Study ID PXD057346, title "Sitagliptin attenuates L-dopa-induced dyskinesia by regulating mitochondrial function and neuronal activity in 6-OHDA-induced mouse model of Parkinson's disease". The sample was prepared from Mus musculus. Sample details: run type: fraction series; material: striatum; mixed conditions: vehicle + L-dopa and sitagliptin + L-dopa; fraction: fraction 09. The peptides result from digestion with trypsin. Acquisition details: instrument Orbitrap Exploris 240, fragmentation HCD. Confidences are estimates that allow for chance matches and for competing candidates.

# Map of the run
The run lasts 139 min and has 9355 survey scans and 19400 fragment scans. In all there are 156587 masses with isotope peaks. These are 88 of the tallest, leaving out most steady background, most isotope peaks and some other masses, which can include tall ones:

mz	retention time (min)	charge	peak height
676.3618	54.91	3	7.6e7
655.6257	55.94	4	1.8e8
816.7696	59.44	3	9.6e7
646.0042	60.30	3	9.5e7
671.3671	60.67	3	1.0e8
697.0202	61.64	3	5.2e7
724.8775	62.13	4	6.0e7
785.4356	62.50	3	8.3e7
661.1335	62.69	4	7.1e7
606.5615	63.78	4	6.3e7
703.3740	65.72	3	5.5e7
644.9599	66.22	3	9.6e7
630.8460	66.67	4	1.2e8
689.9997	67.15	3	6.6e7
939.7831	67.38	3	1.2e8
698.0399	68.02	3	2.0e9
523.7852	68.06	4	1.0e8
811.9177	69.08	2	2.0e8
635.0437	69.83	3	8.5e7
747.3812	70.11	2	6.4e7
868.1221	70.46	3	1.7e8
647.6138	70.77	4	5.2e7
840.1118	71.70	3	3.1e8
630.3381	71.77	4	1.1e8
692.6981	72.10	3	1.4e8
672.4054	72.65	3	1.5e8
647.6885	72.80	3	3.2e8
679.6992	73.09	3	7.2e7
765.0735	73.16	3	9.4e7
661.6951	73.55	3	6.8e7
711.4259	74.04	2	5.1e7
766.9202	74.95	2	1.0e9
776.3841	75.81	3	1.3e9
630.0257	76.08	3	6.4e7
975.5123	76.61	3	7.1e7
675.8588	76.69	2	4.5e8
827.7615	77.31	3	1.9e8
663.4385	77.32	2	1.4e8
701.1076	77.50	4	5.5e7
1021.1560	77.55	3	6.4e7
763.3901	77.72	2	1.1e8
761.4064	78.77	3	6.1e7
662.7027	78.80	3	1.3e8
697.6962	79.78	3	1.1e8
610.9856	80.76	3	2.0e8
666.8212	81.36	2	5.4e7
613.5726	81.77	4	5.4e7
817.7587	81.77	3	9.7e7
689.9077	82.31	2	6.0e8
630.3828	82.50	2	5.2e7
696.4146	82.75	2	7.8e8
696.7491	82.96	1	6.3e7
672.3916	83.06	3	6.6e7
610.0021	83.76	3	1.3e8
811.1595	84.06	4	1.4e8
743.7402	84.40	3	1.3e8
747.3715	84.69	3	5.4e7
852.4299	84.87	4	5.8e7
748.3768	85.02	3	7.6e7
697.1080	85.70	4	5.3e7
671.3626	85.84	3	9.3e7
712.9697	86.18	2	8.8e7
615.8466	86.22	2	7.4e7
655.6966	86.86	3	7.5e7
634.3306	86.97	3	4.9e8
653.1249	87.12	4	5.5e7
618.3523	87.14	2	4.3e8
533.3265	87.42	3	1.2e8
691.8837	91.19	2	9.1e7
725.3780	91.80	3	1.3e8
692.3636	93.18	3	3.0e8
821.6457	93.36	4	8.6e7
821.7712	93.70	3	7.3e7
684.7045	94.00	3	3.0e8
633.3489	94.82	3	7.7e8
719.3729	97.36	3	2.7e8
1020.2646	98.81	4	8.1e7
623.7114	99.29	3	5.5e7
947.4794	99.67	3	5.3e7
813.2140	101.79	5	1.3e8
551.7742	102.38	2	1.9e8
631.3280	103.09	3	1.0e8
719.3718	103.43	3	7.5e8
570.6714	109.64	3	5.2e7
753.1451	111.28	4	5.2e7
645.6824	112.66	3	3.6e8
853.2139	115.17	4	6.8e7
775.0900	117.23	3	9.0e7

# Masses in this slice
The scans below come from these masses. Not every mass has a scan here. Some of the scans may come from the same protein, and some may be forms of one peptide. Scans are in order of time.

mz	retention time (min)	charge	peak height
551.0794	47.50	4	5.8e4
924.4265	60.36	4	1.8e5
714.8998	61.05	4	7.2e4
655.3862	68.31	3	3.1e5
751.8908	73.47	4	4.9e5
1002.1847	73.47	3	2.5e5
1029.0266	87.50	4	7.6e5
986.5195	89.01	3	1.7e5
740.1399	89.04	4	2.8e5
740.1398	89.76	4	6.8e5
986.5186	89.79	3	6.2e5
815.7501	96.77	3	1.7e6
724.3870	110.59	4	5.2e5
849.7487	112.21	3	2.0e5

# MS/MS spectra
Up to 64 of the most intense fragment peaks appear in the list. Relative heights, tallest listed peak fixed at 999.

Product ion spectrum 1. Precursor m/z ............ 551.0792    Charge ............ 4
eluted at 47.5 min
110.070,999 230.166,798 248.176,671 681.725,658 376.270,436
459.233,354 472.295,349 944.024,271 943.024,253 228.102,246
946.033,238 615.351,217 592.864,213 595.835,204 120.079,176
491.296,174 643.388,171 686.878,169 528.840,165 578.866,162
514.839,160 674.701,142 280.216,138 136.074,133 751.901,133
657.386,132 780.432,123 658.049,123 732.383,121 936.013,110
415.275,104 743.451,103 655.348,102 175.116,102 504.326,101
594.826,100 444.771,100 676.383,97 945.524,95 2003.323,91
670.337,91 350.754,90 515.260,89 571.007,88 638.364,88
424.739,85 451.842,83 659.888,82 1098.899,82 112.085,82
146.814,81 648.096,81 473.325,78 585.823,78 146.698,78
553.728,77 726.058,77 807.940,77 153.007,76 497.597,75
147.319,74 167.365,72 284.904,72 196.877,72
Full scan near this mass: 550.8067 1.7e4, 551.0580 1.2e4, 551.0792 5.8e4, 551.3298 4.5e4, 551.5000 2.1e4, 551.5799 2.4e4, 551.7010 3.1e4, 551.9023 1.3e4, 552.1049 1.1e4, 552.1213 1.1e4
Sequence: [TMT6plex]-K[TMT6plex]IENLQEQLRDK[TMT6plex]
Posterior probability: 99%
Alternative assignments: none
From: ERC protein 2 (Erc2, Q6PH08) (or a close relative)
Fragment assignments:
* 112.09 = imm. R-NH3
* 230.17 = tag ion
* 350.75 = b2++
* 376.27 = y1
* 415.28 = b3++
* 444.77 = y5++
* 472.30 = b4++
* 491.30 = y2
* 528.84 = b5++
* 571.01 = b10+++
* 592.86 = b6++
* 657.39 = b7++
* 686.88 = y9++
* 743.45 = y4-NH3
* 807.94 = y11++

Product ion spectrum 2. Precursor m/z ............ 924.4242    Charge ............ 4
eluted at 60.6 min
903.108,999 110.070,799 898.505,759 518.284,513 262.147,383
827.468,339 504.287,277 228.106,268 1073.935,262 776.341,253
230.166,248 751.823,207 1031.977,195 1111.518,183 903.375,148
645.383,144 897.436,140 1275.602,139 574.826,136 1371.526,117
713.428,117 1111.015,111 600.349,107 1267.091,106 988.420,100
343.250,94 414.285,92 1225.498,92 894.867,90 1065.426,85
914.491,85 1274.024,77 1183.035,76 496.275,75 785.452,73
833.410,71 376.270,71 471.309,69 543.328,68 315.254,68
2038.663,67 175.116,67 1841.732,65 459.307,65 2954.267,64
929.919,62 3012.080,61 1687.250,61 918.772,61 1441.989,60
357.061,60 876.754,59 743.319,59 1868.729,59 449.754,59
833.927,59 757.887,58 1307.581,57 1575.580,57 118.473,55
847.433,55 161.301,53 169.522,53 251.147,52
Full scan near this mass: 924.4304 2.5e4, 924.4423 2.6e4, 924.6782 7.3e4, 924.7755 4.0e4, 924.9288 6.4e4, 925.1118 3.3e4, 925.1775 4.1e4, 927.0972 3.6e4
Sequence: [TMT6plex]-LQELNAHIVVSDPEDSTDC[Carbamidomethyl]PRTPDTPNSDSR
Posterior probability: 90%
Alternative assignments: none
From: Serine/threonine-protein kinase N2 (Pkn2, Q8BWW9)
Fragment assignments:
* 110.07 = imm. H
* 175.12 = y1
* 230.17 = tag ion
* 251.15 = internal-HI
* 262.15 = y2
* 315.25 = a1
* 343.25 = b1
* 471.31 = b2
* 518.28 = b7++
* 574.83 = b8++
* 600.35 = b3
* 713.43 = b4
* 743.32 = y13-NH3++
* 751.82 = y13++
* 776.34 = y7
* 827.47 = b5
* 894.87 = y16-NH3++
* 898.51 = b6
* 903.38 = y16++
* 988.42 = y9
* 1065.43 = y19-NH3++
* 1073.94 = y19++
* 1274.02 = y23++

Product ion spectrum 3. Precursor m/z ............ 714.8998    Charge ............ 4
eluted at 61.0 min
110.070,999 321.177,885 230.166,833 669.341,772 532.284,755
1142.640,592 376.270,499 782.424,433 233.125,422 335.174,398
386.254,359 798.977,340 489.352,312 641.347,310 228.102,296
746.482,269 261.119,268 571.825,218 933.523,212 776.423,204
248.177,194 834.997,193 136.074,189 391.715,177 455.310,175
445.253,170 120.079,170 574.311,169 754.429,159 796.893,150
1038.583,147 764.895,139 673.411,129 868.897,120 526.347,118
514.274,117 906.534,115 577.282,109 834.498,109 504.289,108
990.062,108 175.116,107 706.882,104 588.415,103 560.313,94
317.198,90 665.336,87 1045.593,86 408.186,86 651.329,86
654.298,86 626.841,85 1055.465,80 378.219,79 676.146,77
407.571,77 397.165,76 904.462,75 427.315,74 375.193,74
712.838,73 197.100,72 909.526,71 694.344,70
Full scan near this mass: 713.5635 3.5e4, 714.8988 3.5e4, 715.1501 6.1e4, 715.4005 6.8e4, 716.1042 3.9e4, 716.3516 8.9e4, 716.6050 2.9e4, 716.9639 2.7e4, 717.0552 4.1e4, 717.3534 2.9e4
Sequence: [TMT6plex]-SQSHLPYFAPK[TMT6plex]PPSDSAVIK[TMT6plex]
Posterior probability: 99%
Alternative assignments: none
From: Pleckstrin homology domain-containing family A member 1 (Plekha1, Q8BUL6)
Fragment assignments:
* 110.07 = imm. H
* 120.08 = imm. F
* 136.07 = imm. Y
* 230.17 = tag ion
* 233.13 = internal-PY-CO
* 261.12 = internal-PY
* 317.20 = b1
* 335.17 = b4++
* 376.27 = y1
* 391.72 = b5++
* 397.17 = internal-PPSD
* 408.19 = internal-PYF
* 427.32 = internal-PK[TMT6plex]-CO
* 445.25 = b2
* 455.31 = internal-PK[TMT6plex]
* 489.35 = y2
* 504.29 = a3
* 514.27 = b3-H2O
* 526.35 = internal-APK[TMT6plex]
* 532.28 = b3
* 571.83 = y9++
* 588.42 = y3
* 641.35 = a4
* 651.33 = b4-H2O
* 669.34 = b4
* 673.41 = internal-FAPK[TMT6plex]
* 746.48 = y5
* 754.43 = a5
* 782.42 = b5
* 798.98 = y11++
* 834.50 = y12++
* 835.00 = y12++ isotope
* 933.52 = internal-PYFAPK[TMT6plex]
* 1045.59 = y8
* 1142.64 = y9

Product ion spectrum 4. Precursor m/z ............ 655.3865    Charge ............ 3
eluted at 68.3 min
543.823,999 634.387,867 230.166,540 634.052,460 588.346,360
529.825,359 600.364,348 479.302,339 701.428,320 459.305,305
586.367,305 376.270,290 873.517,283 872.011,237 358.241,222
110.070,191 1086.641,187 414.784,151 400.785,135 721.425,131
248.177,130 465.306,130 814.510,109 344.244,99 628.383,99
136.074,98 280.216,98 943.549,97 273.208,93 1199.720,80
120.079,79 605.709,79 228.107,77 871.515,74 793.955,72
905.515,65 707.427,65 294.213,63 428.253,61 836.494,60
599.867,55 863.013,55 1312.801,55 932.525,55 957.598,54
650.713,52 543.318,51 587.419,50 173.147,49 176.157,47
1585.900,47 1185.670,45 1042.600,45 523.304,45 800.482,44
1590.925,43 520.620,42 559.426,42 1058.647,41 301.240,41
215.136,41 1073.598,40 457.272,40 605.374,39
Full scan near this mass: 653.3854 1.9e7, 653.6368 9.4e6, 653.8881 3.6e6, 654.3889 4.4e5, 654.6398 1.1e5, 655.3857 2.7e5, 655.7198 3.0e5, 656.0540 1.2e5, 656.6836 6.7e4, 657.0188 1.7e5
Sequence: [TMT6plex]-K[TMT6plex]QLEEILEM[Oxidation]K[TMT6plex]
Posterior probability: 99%
Alternative assignments: none
From: ERC protein 2 (Erc2, Q6PH08)
Fragment assignments:
* 230.17 = tag ion
* 294.21 = b1++
* 358.24 = b2++
* 376.27 = y1
* 414.78 = b3++
* 459.31 = y2-CH4SO
* 479.30 = b4++
* 523.30 = y2
* 543.82 = b5++
* 559.43 = a1
* 587.42 = b1
* 588.35 = y3-CH4SO
* 600.36 = b6++
* 634.05 = p-CH4SO+++
* 634.39 = p-CH4SO+++ isotope
* 701.43 = y4-CH4SO
* 721.43 = b8++
* 814.51 = y5-CH4SO
* 943.55 = y6-CH4SO
* 957.60 = b4
* 1058.65 = a5
* 1086.64 = b5
* 1185.67 = y8-CH4SO
* 1199.72 = b6
* 1312.80 = b7

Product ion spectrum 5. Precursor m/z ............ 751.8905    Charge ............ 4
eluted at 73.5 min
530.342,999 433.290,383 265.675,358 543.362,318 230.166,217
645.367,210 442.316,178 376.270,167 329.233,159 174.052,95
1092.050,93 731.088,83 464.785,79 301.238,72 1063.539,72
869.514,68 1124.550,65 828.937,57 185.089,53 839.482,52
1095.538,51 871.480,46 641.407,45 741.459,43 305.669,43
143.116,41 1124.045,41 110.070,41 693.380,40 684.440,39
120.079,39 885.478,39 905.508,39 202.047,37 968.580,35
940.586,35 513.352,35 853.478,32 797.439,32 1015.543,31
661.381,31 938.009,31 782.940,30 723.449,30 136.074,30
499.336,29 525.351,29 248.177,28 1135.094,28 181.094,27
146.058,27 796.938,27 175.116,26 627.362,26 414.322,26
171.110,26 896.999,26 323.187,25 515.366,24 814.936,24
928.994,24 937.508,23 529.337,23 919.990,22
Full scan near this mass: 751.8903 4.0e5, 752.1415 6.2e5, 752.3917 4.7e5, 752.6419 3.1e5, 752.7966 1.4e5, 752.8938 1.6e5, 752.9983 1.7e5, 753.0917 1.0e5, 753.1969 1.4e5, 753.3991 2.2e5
Sequence: [TMT6plex]-VLTPTQVM[Oxidation]NRPSSISW[Dioxidation]DGLDPGK[TMT6plex]
Posterior probability: 85%
Alternative assignments: anything else (confidence 15%)
From: Phosphatidylethanolamine-binding protein 1 (Pebp1, P70296)
Fragment assignments:
* 143.12 = internal-GL-CO
* 171.11 = internal-GL
* 185.09 = internal-PS
* 230.17 = tag ion
* 265.68 = y3++
* 301.24 = a1
* 323.19 = y4++
* 329.23 = b1
* 376.27 = y1
* 414.32 = a2
* 433.29 = y2
* 442.32 = b2
* 515.37 = a3
* 525.35 = b3-H2O
* 530.34 = y3
* 543.36 = b3
* 627.36 = y4-H2O
* 645.37 = y4
* 693.38 = b10++
* 723.45 = b5-H2O
* 741.46 = b5
* 828.94 = b13++
* 869.51 = b6
* 885.48 = b14++
* 919.99 = b15-H2O++
* 928.99 = b15++
* 940.59 = a7
* 968.58 = b7
* 1095.54 = b17++
* 1124.05 = b18++
* 1124.55 = b18++ isotope

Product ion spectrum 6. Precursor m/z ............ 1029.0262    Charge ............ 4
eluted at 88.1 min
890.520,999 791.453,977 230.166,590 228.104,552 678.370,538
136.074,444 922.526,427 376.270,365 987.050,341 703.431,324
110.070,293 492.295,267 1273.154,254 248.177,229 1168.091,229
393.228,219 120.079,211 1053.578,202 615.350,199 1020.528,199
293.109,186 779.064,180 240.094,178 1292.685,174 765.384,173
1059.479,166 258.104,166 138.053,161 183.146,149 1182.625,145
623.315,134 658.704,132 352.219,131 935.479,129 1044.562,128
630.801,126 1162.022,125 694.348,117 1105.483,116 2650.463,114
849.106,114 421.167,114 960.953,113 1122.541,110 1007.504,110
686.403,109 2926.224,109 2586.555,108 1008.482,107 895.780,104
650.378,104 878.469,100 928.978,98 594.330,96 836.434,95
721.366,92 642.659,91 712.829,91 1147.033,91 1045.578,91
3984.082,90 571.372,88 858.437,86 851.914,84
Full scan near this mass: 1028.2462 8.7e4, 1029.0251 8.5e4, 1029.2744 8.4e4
Sequence: [TMT6plex]-YVWLVYEQEQPLSC[Carbamidomethyl]DEPILSNK[TMT6plex]SGDNRGK[TMT6plex] at M+1
Posterior probability: 95%
Alternative assignments: none
From: Phosphatidylethanolamine-binding protein 1 (Pebp1, P70296)
Fragment assignments:
* 136.07 = imm. Y
* 230.17 = tag ion
* 240.09 = internal-EQ-H2O
* 258.10 = internal-EQ
* 293.11 = internal-YE
* 352.22 = y4++
* 376.27 = y1
* 393.23 = b1
* 421.17 = internal-YEQ
* 492.30 = b2
* 615.35 = y13+++
* 650.38 = a3
* 678.37 = b3
* 686.40 = y4-NH3
* 703.43 = y4
* 779.06 = y17+++
* 791.45 = b4
* 849.11 = y19+++
* 890.52 = b5
* 922.53 = y13++
* 987.05 = y14++
* 1044.56 = y15++
* 1053.58 = b6
* 1168.09 = y17++
* 1182.63 = b7
* 1273.15 = y19++

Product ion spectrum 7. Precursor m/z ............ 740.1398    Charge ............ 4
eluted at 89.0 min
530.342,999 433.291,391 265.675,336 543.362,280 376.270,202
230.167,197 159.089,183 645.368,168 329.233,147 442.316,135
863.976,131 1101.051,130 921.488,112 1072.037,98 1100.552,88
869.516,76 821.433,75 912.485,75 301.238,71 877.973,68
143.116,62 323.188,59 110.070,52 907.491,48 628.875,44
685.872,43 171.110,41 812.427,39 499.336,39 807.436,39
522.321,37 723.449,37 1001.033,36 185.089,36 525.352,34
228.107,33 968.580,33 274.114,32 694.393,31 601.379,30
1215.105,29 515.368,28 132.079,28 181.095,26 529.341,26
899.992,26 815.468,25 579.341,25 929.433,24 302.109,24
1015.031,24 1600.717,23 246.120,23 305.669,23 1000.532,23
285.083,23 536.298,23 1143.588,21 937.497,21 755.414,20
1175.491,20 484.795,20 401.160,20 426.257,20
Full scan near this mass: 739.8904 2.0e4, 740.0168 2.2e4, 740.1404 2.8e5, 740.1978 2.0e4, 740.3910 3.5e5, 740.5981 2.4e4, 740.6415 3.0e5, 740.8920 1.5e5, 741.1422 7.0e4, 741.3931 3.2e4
Against scan 5, this peptide measures about 47.00 Da lighter. Recurring here: scan 5's b6, b7, y1, y2, y3, y3++, y4 and y4++. Shifted by that mass, divided by the ion's charge: that scan's b17++ to 1072.04, b18++ to 1100.55.
Sequence: [TMT6plex]-VLTPTQVMN[Deamidated]RPSSISWDGLDPGK[TMT6plex]
Posterior probability: 95%
Alternative assignments: none
From: Phosphatidylethanolamine-binding protein 1 (Pebp1, P70296)
Fragment assignments:
* 143.12 = internal-GL-CO
* 159.09 = imm. W
* 171.11 = internal-GL
* 185.09 = internal-PS
* 230.17 = tag ion
* 246.12 = internal-SW-CO
* 265.68 = y3++
* 274.11 = internal-SW
* 301.24 = a1
* 302.11 = internal-WD
* 323.19 = y4++
* 329.23 = b1
* 376.27 = y1
* 401.16 = internal-DGLD
* 433.29 = y2
* 442.32 = b2
* 515.37 = a3
* 525.35 = b3-H2O
* 530.34 = y3
* 543.36 = b3
* 645.37 = y4
* 685.87 = b10++
* 723.45 = b5-H2O
* 812.43 = b13-H2O++
* 815.47 = y6
* 821.43 = b13++
* 869.52 = b6
* 877.97 = b14++
* 912.49 = y7-H2O
* 921.49 = b15++
* 968.58 = b7
* 1072.04 = b17++
* 1100.55 = b18++
* 1101.05 = b18++ isotope

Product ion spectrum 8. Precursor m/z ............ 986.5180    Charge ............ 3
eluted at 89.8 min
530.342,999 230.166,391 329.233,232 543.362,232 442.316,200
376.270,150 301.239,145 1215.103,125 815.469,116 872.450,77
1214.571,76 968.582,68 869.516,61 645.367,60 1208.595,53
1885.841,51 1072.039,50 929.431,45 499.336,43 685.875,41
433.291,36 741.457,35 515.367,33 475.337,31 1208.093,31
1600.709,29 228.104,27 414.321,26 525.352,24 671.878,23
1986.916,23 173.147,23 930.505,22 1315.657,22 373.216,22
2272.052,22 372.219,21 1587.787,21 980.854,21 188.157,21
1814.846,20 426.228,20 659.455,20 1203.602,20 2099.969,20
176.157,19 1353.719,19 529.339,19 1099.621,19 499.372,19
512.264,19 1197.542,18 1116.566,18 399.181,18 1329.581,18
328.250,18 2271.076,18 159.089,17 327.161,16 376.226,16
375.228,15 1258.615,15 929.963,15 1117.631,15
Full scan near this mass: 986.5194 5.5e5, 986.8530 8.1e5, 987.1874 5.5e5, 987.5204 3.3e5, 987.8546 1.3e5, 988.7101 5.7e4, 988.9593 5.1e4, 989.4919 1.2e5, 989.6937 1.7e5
Same neutral mass as scan 7, in a different charge state. The peaks in common include that scan's b7, b10++, b17++, y1, y2, y3, y4 and y6.
Sequence: [TMT6plex]-VLTPTQVMN[Deamidated]RPSSISWDGLDPGK[TMT6plex]
Posterior probability: 99%
Alternative assignments: none
From: Phosphatidylethanolamine-binding protein 1 (Pebp1, P70296)
Fragment assignments:
* 159.09 = imm. W
* 230.17 = tag ion
* 301.24 = a1
* 327.16 = internal-PTQ
* 329.23 = b1
* 376.27 = y1
* 414.32 = a2
* 426.23 = internal-PTQV
* 433.29 = y2
* 442.32 = b2
* 515.37 = a3
* 525.35 = b3-H2O
* 530.34 = y3
* 543.36 = b3
* 645.37 = y4
* 685.88 = b10++
* 741.46 = b5
* 815.47 = y6
* 869.52 = b6
* 872.45 = y14++
* 929.96 = y15++
* 968.58 = b7
* 1072.04 = b17++
* 1099.62 = b8
* 1116.57 = y8
* 1203.60 = y9
* 1208.09 = y20++
* 1208.60 = y20++ isotope
* 1258.62 = y21++
* 1353.72 = b10-NH3
* 1587.79 = y13

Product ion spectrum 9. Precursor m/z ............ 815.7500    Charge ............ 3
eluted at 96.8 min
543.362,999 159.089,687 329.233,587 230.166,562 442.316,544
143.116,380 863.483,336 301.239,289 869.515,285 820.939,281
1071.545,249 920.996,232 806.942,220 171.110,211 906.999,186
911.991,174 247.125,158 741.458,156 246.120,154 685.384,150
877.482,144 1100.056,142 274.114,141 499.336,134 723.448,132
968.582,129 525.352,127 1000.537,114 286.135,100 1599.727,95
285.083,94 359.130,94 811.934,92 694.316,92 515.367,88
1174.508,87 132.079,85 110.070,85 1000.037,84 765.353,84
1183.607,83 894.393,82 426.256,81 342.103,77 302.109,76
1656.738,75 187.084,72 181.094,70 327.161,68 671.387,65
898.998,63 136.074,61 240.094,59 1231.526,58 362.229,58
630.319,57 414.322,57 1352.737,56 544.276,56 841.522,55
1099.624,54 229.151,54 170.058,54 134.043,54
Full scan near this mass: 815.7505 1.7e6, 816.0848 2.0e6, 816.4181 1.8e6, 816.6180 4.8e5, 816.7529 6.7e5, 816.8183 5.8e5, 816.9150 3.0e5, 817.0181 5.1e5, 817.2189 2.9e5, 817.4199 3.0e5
Relative to scan 7, this peptide measures about 512.30 Da lighter. Recurring here: that scan's b1, b2, b3, b6 and b7.
Sequence: [TMT6plex]-VLTPTQVMNRPSSISWDGLD
Posterior probability: 99%
Alternative assignments: none
From: Phosphatidylethanolamine-binding protein 1 (Pebp1, P70296)
Fragment assignments:
* 134.04 = y1
* 143.12 = internal-GL-CO
* 159.09 = imm. W
* 171.11 = internal-GL
* 230.17 = tag ion
* 246.12 = internal-SW-CO
* 247.13 = y2
* 274.11 = internal-SW
* 286.14 = y3-H2O
* 301.24 = a1
* 302.11 = internal-WD
* 327.16 = internal-PTQ
* 329.23 = b1
* 359.13 = internal-WDG
* 414.32 = a2
* 442.32 = b2
* 515.37 = a3
* 525.35 = b3-H2O
* 543.36 = b3
* 685.38 = b10++
* 723.45 = b5-H2O
* 741.46 = b5
* 811.93 = b13-H2O++
* 820.94 = b13++
* 841.52 = a6
* 869.52 = b6
* 877.48 = b14++
* 911.99 = b15-H2O++
* 921.00 = b15++
* 968.58 = b7
* 1071.55 = b17++
* 1099.62 = b8
* 1100.06 = b18++
* 1352.74 = b10-NH3

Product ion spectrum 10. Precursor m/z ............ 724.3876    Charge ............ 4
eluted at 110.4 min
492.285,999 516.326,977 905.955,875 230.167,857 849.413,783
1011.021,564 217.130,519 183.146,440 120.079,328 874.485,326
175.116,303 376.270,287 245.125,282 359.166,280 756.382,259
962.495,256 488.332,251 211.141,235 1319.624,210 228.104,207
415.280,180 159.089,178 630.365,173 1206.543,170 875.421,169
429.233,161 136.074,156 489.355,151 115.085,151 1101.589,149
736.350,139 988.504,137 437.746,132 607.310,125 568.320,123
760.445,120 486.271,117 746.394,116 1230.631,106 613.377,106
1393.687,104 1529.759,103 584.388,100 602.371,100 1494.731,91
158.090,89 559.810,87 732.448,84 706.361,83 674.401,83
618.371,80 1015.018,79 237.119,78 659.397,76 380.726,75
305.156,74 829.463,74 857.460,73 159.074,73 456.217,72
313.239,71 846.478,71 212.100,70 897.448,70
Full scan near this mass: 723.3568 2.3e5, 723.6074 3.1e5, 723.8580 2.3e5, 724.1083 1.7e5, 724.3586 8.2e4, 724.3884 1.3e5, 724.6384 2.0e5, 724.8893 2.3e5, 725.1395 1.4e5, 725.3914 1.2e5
Sequence: TGK[TMT6plex]PFNPLLGETYELIREDLGFR
Posterior probability: 99%
Alternative assignments: none
From: Oxysterol-binding protein-related protein 2 (Osbpl2, Q8BX94)
Fragment assignments:
* 120.08 = imm. F
* 136.07 = imm. Y
* 158.09 = y1-NH3
* 159.07 = b2
* 175.12 = y1
* 183.15 = internal-PL-CO
* 211.14 = internal-PL
* 212.10 = internal-NP
* 217.13 = internal-PF-CO
* 230.17 = tag ion
* 245.13 = internal-PF
* 305.16 = y2-NH3
* 359.17 = internal-PFN
* 380.73 = b5++
* 415.28 = internal-GK[TMT6plex]
* 429.23 = b6-NH3++
* 437.75 = b6++
* 456.22 = internal-PFNP
* 486.27 = b7++
* 488.33 = a3
* 492.29 = y4
* 516.33 = b3
* 559.81 = y9++
* 607.31 = y5
* 613.38 = b4
* 659.40 = internal-GK[TMT6plex]PF
* 732.45 = a5
* 736.35 = y6
* 756.38 = y12++
* 760.45 = b5
* 849.41 = y14++
* 857.46 = b6-NH3
* 874.49 = b6
* 875.42 = y7-NH3
* 897.45 = y15-NH3++
* 905.96 = y15++
* 962.50 = y16++
* 988.50 = y8-NH3
* 1011.02 = y17++
* 1101.59 = y9-NH3
* 1230.63 = y10-NH3
* 1393.69 = y11-NH3
* 1494.73 = y12-NH3

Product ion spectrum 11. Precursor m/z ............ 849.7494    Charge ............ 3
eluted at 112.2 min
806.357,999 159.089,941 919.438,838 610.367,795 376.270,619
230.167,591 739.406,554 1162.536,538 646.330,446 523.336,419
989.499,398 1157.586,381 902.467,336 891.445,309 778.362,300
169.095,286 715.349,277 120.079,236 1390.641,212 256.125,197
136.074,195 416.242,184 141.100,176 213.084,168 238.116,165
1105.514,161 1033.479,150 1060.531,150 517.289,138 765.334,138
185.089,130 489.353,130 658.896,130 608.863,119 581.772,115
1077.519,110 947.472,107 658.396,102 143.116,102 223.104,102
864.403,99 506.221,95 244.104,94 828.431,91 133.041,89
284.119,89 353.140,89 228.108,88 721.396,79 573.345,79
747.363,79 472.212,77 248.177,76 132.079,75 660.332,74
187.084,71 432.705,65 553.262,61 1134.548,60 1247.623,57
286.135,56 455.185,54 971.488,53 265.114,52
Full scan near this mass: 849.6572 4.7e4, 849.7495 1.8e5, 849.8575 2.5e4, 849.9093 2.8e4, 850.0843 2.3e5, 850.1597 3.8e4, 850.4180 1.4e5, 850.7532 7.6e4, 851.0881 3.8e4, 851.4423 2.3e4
Sequence: [TMT6plex]-WTEC[Carbamidomethyl]LWGIDPASYESFK[TMT6plex]
Posterior probability: 99%
Alternative assignments: none
From: Oxysterol-binding protein-related protein 2 (Osbpl2, Q8BX94)
Fragment assignments:
* 120.08 = imm. F
* 133.04 = imm. C(cam)
* 136.07 = imm. Y
* 141.10 = internal-PA-CO
* 159.09 = imm. W
* 169.10 = internal-PA
* 185.09 = internal-DP-CO
* 213.08 = internal-DP
* 230.17 = tag ion
* 238.12 = internal-PAS-H2O
* 244.10 = internal-WG
* 256.13 = internal-PAS
* 284.12 = internal-DPA
* 286.14 = internal-GID
* 376.27 = y1
* 416.24 = b1
* 472.21 = internal-WGID
* 517.29 = b2
* 523.34 = y2
* 610.37 = y3
* 646.33 = b3
* 721.40 = y4-H2O
* 739.41 = y4
* 778.36 = a4
* 806.36 = b4
* 891.45 = a5
* 902.47 = y5
* 919.44 = b5
* 971.49 = y6-H2O
* 989.50 = y6
* 1060.53 = y7
* 1077.52 = a6
* 1105.51 = b6
* 1134.55 = a7
* 1157.59 = y8
* 1162.54 = b7
* 1390.64 = b9

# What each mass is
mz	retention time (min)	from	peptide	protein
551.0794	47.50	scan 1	[TMT6plex]-K[TMT6plex]IENLQEQLRDK[TMT6plex]	Erc2 (or a close relative)
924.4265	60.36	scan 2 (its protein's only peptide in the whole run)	[TMT6plex]-LQELNAHIVVSDPEDSTDC[Carbamidomethyl]PRTPDTPNSDSR	Pkn2 (rests on one peptide)
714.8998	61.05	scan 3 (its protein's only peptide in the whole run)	[TMT6plex]-SQSHLPYFAPK[TMT6plex]PPSDSAVIK[TMT6plex]	Plekha1 (rests on one peptide)
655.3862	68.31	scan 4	[TMT6plex]-K[TMT6plex]QLEEILEM[Oxidation]K[TMT6plex]	Erc2
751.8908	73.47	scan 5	[TMT6plex]-VLTPTQVM[Oxidation]NRPSSISW[Dioxidation]DGLDPGK[TMT6plex]	Pebp1
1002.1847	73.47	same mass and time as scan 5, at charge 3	[TMT6plex]-VLTPTQVM[Oxidation]NRPSSISW[Dioxidation]DGLDPGK[TMT6plex]	Pebp1
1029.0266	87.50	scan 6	[TMT6plex]-YVWLVYEQEQPLSC[Carbamidomethyl]DEPILSNK[TMT6plex]SGDNRGK[TMT6plex] at M+1	Pebp1
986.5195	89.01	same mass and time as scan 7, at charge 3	[TMT6plex]-VLTPTQVMN[Deamidated]RPSSISWDGLDPGK[TMT6plex]	Pebp1
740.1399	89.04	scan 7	[TMT6plex]-VLTPTQVMN[Deamidated]RPSSISWDGLDPGK[TMT6plex]	Pebp1
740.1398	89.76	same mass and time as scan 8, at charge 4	[TMT6plex]-VLTPTQVMN[Deamidated]RPSSISWDGLDPGK[TMT6plex]	Pebp1
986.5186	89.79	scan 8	[TMT6plex]-VLTPTQVMN[Deamidated]RPSSISWDGLDPGK[TMT6plex]	Pebp1
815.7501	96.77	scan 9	[TMT6plex]-VLTPTQVMNRPSSISWDGLD	Pebp1
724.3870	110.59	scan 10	TGK[TMT6plex]PFNPLLGETYELIREDLGFR	Osbpl2
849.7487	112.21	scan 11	[TMT6plex]-WTEC[Carbamidomethyl]LWGIDPASYESFK[TMT6plex]	Osbpl2

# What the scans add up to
- Scans 1 and 4: 2 peptides of ERC protein 2 (Erc2, Q6PH08). These scans cover residues 547-558 and 846-855 of its 957 residues. 1 of the peptides could also come from a close relative.
- Scans 5, 6, 7, 8 and 9: 3 peptides of Phosphatidylethanolamine-binding protein 1 (Pebp1, P70296). These scans cover residues 40-62 and 120-148 of its 187 residues.
- Scans 10 and 11: 2 peptides of Oxysterol-binding protein-related protein 2 (Osbpl2, Q8BX94). These scans cover residues 148-170 and 302-318 of its 484 residues.